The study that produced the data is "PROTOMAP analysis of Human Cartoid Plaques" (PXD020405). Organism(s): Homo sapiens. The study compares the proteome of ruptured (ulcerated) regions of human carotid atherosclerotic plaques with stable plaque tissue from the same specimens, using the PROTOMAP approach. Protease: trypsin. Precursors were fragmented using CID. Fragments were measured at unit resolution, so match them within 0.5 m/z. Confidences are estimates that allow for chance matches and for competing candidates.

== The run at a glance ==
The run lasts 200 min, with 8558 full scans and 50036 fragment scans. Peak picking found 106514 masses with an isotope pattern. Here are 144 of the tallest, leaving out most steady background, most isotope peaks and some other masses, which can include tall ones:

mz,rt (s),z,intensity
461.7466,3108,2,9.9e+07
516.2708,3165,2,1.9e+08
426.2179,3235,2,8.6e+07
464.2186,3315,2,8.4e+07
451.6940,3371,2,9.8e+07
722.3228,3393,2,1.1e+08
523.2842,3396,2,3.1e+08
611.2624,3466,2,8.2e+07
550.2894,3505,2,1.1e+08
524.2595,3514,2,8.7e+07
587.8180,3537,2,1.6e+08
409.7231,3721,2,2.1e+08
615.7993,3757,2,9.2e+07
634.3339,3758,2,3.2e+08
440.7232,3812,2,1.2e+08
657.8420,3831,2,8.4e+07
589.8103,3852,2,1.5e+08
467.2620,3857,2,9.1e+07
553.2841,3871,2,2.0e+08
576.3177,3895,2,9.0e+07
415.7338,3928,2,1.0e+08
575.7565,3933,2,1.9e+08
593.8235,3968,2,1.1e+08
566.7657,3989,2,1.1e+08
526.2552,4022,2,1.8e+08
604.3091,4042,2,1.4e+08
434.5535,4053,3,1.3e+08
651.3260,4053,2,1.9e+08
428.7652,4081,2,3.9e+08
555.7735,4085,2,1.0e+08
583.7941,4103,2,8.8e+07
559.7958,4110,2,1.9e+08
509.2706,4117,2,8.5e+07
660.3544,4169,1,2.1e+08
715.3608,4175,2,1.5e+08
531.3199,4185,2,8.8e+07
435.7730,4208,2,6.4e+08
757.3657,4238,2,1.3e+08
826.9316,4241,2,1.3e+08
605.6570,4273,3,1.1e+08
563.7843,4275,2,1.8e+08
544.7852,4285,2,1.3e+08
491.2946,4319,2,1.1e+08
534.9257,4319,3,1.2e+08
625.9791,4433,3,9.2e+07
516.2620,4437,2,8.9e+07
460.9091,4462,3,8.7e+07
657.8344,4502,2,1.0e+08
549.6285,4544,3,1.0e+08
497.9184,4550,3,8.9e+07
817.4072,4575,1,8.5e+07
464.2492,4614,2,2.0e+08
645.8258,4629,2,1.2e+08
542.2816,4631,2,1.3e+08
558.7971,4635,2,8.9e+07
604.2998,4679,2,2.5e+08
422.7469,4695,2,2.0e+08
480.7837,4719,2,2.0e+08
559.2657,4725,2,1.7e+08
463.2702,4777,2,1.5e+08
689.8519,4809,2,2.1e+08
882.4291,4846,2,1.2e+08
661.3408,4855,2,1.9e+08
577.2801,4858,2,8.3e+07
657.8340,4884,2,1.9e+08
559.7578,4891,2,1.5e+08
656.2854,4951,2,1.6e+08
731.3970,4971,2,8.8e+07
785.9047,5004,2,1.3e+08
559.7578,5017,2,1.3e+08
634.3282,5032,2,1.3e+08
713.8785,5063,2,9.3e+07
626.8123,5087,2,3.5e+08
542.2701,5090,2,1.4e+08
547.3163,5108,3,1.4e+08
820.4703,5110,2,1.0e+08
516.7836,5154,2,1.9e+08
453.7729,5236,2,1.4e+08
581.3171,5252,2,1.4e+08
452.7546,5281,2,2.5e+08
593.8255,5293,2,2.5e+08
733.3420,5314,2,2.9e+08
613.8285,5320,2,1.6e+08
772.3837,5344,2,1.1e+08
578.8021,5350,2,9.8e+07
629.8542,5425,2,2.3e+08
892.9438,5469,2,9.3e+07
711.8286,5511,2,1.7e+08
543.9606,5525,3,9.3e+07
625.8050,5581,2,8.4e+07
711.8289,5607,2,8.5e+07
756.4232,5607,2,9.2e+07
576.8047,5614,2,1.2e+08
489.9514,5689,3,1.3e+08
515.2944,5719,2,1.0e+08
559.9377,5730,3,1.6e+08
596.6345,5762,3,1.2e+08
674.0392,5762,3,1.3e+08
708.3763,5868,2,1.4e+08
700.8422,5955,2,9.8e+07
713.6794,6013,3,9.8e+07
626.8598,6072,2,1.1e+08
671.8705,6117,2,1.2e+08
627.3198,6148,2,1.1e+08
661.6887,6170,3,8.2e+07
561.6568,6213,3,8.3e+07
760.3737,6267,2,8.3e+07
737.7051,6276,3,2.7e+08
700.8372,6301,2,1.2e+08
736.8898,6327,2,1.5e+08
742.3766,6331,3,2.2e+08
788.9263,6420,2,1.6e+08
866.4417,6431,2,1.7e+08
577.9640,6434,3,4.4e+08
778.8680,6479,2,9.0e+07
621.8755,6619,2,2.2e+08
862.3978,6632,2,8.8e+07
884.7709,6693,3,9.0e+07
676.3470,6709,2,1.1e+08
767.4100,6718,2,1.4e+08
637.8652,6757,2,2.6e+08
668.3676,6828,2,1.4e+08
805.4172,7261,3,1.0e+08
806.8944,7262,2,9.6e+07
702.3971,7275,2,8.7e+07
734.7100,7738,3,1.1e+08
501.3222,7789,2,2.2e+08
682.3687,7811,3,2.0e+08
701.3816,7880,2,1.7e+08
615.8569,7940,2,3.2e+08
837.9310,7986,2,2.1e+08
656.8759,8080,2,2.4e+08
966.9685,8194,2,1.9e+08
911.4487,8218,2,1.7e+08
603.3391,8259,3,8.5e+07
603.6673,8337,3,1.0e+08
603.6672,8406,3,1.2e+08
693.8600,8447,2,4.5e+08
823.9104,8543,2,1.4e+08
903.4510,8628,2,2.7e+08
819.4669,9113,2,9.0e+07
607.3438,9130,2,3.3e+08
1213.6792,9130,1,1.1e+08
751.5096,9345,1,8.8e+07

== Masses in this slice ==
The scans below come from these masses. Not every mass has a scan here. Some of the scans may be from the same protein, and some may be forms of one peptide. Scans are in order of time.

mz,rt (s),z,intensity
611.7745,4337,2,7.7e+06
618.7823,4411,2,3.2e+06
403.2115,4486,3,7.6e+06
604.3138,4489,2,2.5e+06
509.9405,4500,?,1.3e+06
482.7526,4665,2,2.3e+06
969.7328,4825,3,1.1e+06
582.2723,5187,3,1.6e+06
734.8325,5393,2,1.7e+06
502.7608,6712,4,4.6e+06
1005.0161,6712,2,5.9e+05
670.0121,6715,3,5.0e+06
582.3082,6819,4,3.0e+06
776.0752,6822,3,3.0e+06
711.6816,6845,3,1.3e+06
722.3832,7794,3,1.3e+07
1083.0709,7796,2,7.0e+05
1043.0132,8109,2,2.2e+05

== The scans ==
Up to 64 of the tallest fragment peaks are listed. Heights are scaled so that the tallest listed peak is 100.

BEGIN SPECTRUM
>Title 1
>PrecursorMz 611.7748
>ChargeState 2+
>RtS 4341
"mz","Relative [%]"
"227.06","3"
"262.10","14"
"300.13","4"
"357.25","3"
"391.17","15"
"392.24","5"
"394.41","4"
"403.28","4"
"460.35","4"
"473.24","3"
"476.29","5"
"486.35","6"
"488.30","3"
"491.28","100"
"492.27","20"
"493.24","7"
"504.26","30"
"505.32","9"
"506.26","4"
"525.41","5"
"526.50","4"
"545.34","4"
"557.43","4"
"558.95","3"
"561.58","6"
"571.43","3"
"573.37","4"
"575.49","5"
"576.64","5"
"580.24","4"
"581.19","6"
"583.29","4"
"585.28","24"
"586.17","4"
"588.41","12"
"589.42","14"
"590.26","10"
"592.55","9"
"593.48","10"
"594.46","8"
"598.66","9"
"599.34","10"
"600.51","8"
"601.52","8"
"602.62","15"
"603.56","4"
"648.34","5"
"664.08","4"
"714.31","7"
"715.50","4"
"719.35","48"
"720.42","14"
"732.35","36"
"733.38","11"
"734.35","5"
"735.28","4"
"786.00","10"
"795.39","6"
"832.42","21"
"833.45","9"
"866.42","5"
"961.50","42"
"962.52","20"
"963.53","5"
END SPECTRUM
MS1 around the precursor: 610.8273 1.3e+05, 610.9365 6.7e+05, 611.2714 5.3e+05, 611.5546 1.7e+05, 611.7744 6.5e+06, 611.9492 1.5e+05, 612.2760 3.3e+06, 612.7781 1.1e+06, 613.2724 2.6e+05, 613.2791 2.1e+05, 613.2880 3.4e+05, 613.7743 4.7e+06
Putative peptide: TC(cam)ELLDPC(cam)SK (prob. 99%)
From: Stabilin-1 (STAB1, Q9NY15)
Assignments:
491.28: y4
719.35: y6
832.42: y7
961.50: y8
262.10: b2
391.17: b3
504.26: b4
732.35: b6
473.24: y4-H2O
599.34: b5-H2O
714.31: b6-H2O
476.29: a4
602.62: prec-H2O^2
392.24: b3+i
492.27: y4+i
505.32: b4+i
715.50: b6-H2O+i
720.42: y6+i
733.38: b6+i
833.45: y7+i
962.52: y8+i

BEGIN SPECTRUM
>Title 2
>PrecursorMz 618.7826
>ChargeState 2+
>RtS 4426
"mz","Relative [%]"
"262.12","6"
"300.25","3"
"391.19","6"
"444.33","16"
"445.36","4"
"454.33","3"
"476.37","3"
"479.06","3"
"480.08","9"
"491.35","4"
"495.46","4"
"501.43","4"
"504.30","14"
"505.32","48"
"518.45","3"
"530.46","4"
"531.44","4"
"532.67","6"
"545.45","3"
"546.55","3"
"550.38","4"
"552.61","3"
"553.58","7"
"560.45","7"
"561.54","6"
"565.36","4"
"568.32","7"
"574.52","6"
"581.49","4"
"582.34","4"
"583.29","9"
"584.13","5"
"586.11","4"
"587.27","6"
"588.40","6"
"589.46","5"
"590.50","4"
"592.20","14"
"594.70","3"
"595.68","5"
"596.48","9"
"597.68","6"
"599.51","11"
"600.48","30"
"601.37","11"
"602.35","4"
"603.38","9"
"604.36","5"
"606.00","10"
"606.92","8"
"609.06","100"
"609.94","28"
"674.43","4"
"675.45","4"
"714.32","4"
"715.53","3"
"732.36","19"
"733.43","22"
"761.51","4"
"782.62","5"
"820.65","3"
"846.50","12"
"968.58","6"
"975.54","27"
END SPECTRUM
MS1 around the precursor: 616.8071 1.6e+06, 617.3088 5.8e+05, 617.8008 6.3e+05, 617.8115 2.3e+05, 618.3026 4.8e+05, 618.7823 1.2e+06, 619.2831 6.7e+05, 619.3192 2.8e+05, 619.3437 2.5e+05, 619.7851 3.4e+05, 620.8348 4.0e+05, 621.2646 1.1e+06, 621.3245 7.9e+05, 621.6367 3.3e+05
Compared with scan 1, the neutral mass is about 14.02 Da heavier. Recurring here: scan 1's b2, b4 and b6. Moved by the same mass: scan 1's y4 to 505.32, y6 to 733.43, y7 to 846.50, y8 to 975.54.
Putative peptide: TC(cam)ELLDPC(pam)SK (prob. 70%)
From: Stabilin-1 (STAB1, Q9NY15), if the peptide is right
Assignments:
505.32: y4
733.43: y6
846.50: y7
975.54: y8
568.32: y9^2
262.12: b2
504.30: b4
732.36: b6
603.38: y5-NH3
714.32: b6-H2O
476.37: a4

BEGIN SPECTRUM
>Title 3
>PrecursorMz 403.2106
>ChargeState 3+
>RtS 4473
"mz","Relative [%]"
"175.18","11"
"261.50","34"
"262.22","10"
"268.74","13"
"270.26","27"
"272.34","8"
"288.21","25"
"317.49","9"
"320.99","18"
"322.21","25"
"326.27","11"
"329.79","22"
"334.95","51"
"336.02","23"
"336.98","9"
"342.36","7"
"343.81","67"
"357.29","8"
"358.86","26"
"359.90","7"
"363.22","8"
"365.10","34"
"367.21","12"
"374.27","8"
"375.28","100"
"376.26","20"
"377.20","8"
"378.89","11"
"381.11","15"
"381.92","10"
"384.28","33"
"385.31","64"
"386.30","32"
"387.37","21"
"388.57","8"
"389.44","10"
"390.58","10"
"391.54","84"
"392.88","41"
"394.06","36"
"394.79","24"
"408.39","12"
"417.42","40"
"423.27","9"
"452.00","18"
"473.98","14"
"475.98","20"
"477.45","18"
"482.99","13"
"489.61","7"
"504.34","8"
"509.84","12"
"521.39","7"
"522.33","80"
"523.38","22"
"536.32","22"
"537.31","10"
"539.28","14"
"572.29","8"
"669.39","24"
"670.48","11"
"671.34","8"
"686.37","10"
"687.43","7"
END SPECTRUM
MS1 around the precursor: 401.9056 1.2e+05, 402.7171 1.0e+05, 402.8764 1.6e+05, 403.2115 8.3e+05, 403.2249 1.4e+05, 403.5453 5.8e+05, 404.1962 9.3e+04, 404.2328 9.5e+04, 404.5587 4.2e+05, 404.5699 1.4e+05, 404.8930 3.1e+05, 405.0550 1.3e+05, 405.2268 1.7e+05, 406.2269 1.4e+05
Putative peptide: DKHASFFSLR (prob. 99%)
From: Stabilin-1 (STAB1, Q9NY15)
Assignments:
175.18: y1
288.21: y2
375.28: y3
522.33: y4
669.39: y5
378.89: y6^2
482.99: y8^2
365.10: y9^3
381.11: b3
539.28: b5
686.37: b6
343.81: b6^2
417.42: b7^2
357.29: y3-H2O
504.34: y4-H2O
363.22: b3-H2O
521.39: b5-H2O
270.26: b5^2 or y2-H2O
376.26: y3+i
523.38: y4+i
670.48: y5+i

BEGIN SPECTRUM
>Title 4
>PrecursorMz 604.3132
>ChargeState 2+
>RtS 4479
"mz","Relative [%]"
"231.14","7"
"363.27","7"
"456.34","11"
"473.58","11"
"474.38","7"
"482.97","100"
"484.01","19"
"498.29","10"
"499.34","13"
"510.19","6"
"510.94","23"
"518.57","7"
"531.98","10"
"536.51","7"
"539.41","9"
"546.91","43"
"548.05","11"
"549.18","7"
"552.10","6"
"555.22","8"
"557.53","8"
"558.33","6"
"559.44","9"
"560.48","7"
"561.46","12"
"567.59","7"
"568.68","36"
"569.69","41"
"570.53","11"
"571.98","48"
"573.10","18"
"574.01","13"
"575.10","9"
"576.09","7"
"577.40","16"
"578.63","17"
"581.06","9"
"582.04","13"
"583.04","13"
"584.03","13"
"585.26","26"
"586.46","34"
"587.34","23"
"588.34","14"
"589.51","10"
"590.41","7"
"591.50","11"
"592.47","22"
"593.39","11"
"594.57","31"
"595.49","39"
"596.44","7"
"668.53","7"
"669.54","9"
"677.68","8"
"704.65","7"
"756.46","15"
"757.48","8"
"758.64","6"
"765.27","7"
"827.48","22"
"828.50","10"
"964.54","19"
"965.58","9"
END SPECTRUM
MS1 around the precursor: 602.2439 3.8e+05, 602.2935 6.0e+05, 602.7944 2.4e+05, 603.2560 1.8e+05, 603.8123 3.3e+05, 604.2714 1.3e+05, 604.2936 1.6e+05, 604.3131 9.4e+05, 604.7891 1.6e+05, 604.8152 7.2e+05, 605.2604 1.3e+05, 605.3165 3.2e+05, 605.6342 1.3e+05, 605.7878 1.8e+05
Same neutral mass as scan 3, in a different charge state and at about the same time. The peaks in common include scan 3's b5, y5 and y8^2.
Putative peptide: DKHASFFSLR (prob. 99%)
From: Stabilin-1 (STAB1, Q9NY15)
Assignments:
669.54: y5
756.46: y6
827.48: y7
964.54: y8
482.97: y8^2
546.91: y9^2
539.41: b5
363.27: b3-H2O
668.53: b6-H2O
595.49: prec-H2O^2
757.48: y6+i
828.50: y7+i
965.58: y8+i

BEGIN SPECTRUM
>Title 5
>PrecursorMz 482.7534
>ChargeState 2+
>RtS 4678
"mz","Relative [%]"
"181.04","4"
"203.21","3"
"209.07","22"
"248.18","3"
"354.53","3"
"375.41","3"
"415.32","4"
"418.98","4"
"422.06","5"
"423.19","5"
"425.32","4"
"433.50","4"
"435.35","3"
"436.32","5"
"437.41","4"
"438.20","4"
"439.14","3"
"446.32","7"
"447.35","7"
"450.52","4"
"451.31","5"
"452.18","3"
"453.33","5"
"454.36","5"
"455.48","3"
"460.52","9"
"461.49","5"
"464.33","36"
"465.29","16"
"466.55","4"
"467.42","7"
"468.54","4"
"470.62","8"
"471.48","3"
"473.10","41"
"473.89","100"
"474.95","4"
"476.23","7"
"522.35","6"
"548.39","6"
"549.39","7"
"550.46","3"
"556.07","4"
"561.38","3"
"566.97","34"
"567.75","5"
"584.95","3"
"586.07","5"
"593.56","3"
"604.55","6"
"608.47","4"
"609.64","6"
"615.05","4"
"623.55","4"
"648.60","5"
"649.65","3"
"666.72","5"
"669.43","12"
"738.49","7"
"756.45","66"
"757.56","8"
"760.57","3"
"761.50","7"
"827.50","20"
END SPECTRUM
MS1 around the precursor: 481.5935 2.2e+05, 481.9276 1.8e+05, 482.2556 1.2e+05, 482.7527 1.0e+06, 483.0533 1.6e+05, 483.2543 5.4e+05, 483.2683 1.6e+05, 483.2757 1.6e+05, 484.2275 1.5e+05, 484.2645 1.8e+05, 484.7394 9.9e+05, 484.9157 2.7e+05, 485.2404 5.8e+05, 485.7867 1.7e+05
Against scan 3, the neutral mass is about 243.12 Da lighter. Shared peaks include that scan's y3, y4 and y5.
Putative peptide: HASFFSLR (prob. 99%)
From: Stabilin-1 (STAB1, Q9NY15)
Assignments:
375.41: y3
522.35: y4
669.43: y5
756.45: y6
827.50: y7
209.07: b2
738.49: y6-H2O
425.32: b4-H2O
473.89: prec-H2O^2
757.56: y6+i

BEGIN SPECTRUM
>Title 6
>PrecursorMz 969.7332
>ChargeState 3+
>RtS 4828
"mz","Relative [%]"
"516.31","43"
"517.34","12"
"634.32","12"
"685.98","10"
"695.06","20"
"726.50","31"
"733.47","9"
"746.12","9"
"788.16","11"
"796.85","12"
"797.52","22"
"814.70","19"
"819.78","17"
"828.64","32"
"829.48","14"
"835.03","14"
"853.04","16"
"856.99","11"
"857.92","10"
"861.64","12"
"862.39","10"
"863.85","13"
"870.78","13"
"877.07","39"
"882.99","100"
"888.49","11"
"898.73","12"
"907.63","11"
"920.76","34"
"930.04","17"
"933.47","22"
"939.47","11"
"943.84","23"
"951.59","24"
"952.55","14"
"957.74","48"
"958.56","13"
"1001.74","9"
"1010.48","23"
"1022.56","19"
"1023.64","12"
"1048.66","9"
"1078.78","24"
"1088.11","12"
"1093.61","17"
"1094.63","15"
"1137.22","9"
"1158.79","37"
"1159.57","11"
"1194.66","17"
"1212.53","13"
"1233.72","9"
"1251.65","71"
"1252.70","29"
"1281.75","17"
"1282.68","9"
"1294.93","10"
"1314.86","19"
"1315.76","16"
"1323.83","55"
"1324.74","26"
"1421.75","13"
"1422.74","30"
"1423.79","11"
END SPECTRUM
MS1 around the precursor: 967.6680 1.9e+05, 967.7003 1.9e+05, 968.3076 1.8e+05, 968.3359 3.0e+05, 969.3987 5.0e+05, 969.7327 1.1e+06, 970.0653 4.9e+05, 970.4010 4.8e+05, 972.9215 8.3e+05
Putative peptide: FLGSGEC(cam)HC(cam)HEGFHGTAC(cam)EVC(cam)ELGR via the M+1 peak (prob. 99%)
From: Stabilin-1 (STAB1, Q9NY15)
Assignments:
634.32: y5
733.47: y6
1022.56: y8
1093.61: y9
1194.66: y10
1251.65: y11
695.06: y12^2
796.85: y14^2
861.64: y15^2
930.04: y16^2
1158.79: y19^2
835.03: y21^3
1323.83: y23^2
882.99: y23^3
920.76: y24^3
888.49: b8
1048.66: b9
828.64: b14^2
856.99: b15^2
907.63: b16^2
1137.22: b20^2
1281.75: b22^2
1233.72: y11-H2O
1078.78: y18^2 or b19-H2O^2
1023.64: y8+i
1094.63: y9+i
1252.70: y11+i

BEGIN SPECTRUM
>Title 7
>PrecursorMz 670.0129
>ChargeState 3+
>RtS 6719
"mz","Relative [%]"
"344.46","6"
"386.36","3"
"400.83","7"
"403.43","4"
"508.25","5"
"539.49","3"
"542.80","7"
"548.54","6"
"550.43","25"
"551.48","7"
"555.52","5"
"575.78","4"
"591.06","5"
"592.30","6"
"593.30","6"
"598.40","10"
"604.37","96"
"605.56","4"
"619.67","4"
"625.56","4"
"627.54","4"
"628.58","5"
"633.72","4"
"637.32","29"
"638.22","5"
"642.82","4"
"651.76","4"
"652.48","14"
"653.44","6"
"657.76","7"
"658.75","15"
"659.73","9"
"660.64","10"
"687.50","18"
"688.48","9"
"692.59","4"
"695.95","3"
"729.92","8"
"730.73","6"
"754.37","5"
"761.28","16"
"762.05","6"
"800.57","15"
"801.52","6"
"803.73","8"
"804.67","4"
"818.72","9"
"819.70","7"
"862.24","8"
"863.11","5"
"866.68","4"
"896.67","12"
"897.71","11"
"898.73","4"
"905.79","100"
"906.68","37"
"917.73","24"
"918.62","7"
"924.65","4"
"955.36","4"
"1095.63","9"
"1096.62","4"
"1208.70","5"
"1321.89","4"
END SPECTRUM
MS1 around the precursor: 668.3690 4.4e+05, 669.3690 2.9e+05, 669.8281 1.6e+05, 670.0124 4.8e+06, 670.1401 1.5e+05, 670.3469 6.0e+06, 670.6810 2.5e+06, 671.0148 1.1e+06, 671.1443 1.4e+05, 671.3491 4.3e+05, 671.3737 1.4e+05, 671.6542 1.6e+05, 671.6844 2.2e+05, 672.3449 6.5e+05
Putative peptide: VVSSDHEAVNGILHFIDR (prob. 99%)
From: Stabilin-1 (STAB1, Q9NY15)
Assignments:
403.43: y3
550.43: y4
687.50: y5
800.57: y6
692.59: y12^2
761.28: y13^2
818.72: y14^2
862.24: y15^2
905.79: y16^2
604.37: y16^3
955.36: y17^2
637.32: y17^3
625.56: b6
754.37: b7
924.65: b9
1095.63: b11
548.54: b11^2
1208.70: b12
1321.89: b13
803.73: b15^2
917.73: b17^2
386.36: y3-NH3
652.48: b13-H2O^2
598.40: y16-H2O^3 or y16-NH3^3
896.67: y7-NH3 or y16-H2O^2
551.48: y4+i
688.48: y5+i
801.52: y6+i
1096.62: b11+i

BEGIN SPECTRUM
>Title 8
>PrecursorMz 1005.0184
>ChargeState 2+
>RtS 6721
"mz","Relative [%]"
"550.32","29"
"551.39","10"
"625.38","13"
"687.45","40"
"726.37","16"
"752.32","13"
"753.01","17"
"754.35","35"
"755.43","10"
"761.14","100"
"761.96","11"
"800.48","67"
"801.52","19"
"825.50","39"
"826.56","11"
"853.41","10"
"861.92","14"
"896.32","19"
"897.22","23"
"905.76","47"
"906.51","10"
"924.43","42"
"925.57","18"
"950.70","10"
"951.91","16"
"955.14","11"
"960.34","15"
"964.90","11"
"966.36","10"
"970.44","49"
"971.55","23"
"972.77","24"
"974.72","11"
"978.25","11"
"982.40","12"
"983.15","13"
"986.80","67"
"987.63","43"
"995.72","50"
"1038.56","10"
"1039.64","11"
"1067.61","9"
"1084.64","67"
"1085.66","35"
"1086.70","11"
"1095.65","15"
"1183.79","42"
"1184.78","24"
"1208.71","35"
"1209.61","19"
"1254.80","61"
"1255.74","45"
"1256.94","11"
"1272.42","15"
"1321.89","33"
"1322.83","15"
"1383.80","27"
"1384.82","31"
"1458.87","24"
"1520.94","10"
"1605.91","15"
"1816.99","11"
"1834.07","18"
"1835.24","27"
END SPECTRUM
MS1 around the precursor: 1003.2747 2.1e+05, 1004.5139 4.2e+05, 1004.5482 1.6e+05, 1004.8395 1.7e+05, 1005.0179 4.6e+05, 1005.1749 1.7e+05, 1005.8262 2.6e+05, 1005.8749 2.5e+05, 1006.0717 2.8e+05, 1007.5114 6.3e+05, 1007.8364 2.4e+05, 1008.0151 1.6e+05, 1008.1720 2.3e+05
Putative peptide: VVSSDHEAVNGILHFIDR via the M+1 peak (prob. 99%)
From: Stabilin-1 (STAB1, Q9NY15)
Assignments:
550.32: y4
687.45: y5
800.48: y6
970.44: y8
1084.64: y9
1183.79: y10
1254.80: y11
1383.80: y12
1520.94: y13
761.14: y13^2
861.92: y15^2
905.76: y16^2
955.14: y17^2
625.38: b6
754.35: b7
825.50: b8
924.43: b9
1038.56: b10
1095.65: b11
1208.71: b12
1321.89: b13
1458.87: b14
1605.91: b15
1834.07: b17
1816.99: b17-NH3
726.37: a7
1067.61: y9-NH3 or a11
995.72: prec-H2O^2
551.39: y4+i
755.43: b7+i
801.52: y6+i
826.56: b8+i
925.57: b9+i
971.55: y8+i
1085.66: y9+i
1184.78: y10+i
1209.61: b12+i
1255.74: y11+i
1322.83: b13+i

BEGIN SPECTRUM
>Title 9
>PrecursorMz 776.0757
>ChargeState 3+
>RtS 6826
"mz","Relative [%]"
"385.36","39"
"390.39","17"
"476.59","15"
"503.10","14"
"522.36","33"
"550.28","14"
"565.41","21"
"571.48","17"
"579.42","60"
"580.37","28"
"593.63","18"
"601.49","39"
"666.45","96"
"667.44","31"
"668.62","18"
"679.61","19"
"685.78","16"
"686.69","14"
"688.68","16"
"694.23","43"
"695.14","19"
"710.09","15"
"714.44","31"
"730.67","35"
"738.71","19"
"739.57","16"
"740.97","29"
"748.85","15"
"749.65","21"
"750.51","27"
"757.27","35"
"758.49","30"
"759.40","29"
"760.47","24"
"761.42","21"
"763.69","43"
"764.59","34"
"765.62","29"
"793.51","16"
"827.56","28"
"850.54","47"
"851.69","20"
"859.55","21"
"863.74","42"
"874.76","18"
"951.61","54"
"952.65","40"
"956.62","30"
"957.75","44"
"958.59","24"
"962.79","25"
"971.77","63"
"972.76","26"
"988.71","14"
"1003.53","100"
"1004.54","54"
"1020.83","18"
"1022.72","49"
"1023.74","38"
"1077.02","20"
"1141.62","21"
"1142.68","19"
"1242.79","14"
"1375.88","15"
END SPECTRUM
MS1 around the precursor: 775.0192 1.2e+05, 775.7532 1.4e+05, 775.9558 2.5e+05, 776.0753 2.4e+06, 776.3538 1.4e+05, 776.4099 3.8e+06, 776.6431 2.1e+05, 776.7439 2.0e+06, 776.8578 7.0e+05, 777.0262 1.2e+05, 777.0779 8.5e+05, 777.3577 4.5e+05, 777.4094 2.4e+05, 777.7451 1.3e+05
Putative peptide: LRSEDLLEQGYATALSGHPLR (prob. 99%)
From: Stabilin-1 (STAB1, Q9NY15)
Assignments:
385.36: y3
522.36: y4
579.42: y5
666.45: y6
850.54: y8
951.61: y9
476.59: y9^2
1022.72: y10
593.63: y11^2
1242.79: y12
750.51: y14^2
863.74: y16^2
601.49: b5
714.44: b6
827.56: b7
956.62: b8
1141.62: b10
571.48: b10^2
1375.88: b12
688.68: b12^2
874.76: b16^2
971.77: b18^2
1077.02: b20^2
679.61: b12-H2O^2
962.79: b18-H2O^2
738.71: y20^3 or b13^2
580.37: y5+i
667.44: y6+i
851.69: y8+i
952.65: y9+i
1023.74: y10+i
1142.68: b10+i

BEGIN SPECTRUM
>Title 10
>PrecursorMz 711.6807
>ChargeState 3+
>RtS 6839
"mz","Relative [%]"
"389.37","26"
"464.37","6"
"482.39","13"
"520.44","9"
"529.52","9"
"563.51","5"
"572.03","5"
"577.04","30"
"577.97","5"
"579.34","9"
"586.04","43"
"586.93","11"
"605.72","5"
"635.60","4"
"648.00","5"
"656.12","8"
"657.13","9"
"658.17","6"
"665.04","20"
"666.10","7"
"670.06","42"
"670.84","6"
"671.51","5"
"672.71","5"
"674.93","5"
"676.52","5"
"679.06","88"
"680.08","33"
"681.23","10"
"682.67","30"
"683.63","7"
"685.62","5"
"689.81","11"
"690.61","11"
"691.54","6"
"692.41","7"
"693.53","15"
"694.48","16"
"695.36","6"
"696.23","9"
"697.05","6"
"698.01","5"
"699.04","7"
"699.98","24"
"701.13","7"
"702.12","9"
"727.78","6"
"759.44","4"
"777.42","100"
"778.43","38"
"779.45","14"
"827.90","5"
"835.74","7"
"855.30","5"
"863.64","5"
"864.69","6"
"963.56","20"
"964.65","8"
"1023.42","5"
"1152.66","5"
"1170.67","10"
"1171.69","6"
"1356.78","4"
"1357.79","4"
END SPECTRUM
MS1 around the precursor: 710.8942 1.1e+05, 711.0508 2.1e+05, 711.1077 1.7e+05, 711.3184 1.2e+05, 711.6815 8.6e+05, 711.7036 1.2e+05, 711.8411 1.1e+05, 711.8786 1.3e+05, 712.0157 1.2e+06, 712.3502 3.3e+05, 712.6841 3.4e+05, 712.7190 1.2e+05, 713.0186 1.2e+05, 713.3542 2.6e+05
Putative peptide: EASHRPFTMLWPTDAAFR (prob. 90%)
From: Stabilin-1 (STAB1, Q9NY15)
Assignments:
464.37: y4
579.34: y5
777.42: y7
389.37: y7^2
963.56: y8
482.39: y8^2
529.52: b9^2
1170.67: b10
586.04: b10^2
1356.78: b11
679.06: b11^2
759.44: y7-H2O
520.44: b9-H2O^2
1152.66: b10-H2O
577.04: b10-H2O^2
670.06: b11-H2O^2
778.43: y7+i
964.65: y8+i
1171.69: b10+i
1357.79: b11+i

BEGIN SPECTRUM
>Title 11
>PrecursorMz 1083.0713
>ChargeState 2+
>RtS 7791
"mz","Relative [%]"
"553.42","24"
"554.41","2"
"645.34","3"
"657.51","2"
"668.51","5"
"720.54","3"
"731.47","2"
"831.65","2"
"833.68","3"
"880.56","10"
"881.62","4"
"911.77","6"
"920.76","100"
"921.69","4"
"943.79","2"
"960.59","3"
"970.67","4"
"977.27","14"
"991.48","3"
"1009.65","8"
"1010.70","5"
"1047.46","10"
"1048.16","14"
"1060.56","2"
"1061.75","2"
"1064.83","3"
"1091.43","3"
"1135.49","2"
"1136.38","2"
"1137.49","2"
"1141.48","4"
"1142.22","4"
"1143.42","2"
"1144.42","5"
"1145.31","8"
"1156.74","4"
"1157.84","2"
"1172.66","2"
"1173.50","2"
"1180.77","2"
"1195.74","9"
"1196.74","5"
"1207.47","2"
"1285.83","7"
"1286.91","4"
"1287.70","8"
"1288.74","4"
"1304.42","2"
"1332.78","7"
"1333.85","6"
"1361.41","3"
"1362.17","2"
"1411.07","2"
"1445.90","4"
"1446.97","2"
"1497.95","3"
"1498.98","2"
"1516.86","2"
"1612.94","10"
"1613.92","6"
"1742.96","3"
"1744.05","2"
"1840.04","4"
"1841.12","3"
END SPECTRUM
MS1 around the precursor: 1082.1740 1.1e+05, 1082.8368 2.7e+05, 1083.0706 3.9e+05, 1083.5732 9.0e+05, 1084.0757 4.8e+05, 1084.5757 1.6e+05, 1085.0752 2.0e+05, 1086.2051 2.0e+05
Putative peptide: VLLPPEALHWEPDDAPIPR (prob. 99%)
From: Stabilin-1 (STAB1, Q9NY15)
Assignments:
553.42: y5
668.51: y6
880.56: y8
1009.65: y9
1195.74: y10
1332.78: y11
1445.90: y12
1516.86: y13
1742.96: y15
1840.04: y16
920.76: y16^2
977.27: y17^2
720.54: b7
833.68: b8
970.67: b9
1156.74: b10
1285.83: b11
1497.95: b13
1612.94: b14
554.41: y5+i
881.62: y8+i
1010.70: y9+i
1157.84: b10+i
1196.74: y10+i
1286.91: b11+i
1333.85: y11+i
1446.97: y12+i
1613.92: b14+i
1744.05: y15+i
1841.12: y16+i

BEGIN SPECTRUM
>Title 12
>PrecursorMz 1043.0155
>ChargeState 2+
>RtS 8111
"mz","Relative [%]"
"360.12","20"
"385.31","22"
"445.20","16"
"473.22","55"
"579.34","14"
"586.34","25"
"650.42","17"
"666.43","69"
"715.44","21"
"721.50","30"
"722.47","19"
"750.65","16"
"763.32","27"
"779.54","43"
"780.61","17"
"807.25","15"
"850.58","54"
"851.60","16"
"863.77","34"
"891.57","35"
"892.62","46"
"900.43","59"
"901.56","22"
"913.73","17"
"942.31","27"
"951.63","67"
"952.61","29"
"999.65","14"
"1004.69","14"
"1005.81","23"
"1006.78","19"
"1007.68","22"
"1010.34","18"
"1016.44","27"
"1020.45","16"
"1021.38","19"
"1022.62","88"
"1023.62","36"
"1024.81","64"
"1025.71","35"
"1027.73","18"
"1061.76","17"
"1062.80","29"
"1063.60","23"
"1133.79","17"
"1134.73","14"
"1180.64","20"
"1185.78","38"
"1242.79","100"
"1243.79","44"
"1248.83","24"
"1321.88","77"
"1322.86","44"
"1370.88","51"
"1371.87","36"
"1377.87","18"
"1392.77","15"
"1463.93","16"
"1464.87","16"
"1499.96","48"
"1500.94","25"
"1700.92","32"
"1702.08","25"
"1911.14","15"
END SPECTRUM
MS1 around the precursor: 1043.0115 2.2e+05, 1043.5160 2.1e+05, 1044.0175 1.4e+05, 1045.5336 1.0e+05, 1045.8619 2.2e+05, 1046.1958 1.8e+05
Against scan 9, the neutral mass is about 241.19 Da lighter. The peaks in common include that scan's y5, y6, y8, y9, y10, y12, y14^2 and y16^2. Moved by the same mass: that scan's b5 to 360.12 (b3 here), b6 to 473.22 (b4 here), b7 to 586.34 (b5 here), b8 to 715.44 (b6 here), b10 to 900.43 (b8 here).
Putative peptide: (fo)-SEDLLEQGYATALSGHPLR (prob. 80%) or S(fo)EDLLEQGYATALSGHPLR (prob. 5%)
From: Stabilin-1 (STAB1, Q9NY15)
Assignments (top candidate):
385.31: y3
579.34: y5
666.43: y6
779.54: y7
850.58: y8
951.63: y9
1022.62: y10
1185.78: y11
1242.79: y12
1370.88: y13
1499.96: y14
750.65: y14^2
807.25: y15^2
863.77: y16^2
360.12: b3
473.22: b4
586.34: b5
715.44: b6
900.43: b8
1700.92: b16
1911.14: b18
1004.69: y10-H2O
445.20: a4
780.61: y7+i
851.60: y8+i
901.56: b8+i
952.61: y9+i
1023.62: y10+i
1243.79: y12+i
1371.87: y13+i
1500.94: y14+i
1702.08: b16+i

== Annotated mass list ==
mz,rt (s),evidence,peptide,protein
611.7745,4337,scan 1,TC(cam)ELLDPC(cam)SK,STAB1
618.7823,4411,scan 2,TC(cam)ELLDPC(pam)SK (uncertain),"STAB1, if the peptide is right"
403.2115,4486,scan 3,DKHASFFSLR,STAB1
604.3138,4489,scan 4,DKHASFFSLR,STAB1
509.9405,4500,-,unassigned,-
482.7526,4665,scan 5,HASFFSLR,STAB1
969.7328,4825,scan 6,FLGSGEC(cam)HC(cam)HEGFHGTAC(cam)EVC(cam)ELGR via the M+1 peak,STAB1
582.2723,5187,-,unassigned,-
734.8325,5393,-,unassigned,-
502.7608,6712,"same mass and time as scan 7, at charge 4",VVSSDHEAVNGILHFIDR,STAB1
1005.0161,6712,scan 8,VVSSDHEAVNGILHFIDR via the M+1 peak,STAB1
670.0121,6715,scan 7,VVSSDHEAVNGILHFIDR,STAB1
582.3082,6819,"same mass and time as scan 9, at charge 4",LRSEDLLEQGYATALSGHPLR,STAB1
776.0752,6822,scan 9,LRSEDLLEQGYATALSGHPLR,STAB1
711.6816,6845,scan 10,EASHRPFTMLWPTDAAFR,STAB1
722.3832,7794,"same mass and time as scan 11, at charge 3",VLLPPEALHWEPDDAPIPR,STAB1
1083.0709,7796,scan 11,VLLPPEALHWEPDDAPIPR,STAB1
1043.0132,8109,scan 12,(fo)-SEDLLEQGYATALSGHPLR (site uncertain),STAB1

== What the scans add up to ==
- Scans 1, 3, 4, 5, 6, 7, 8, 9, 10, 11 and 12: 9 peptides of Stabilin-1 (STAB1, Q9NY15). These scans cover residues 1350-1374, 1537-1546, 1592-1601, 1653-1673, 1689-1725 and 1755-1772 of its 2570 residues. Scan 2 may belong here too.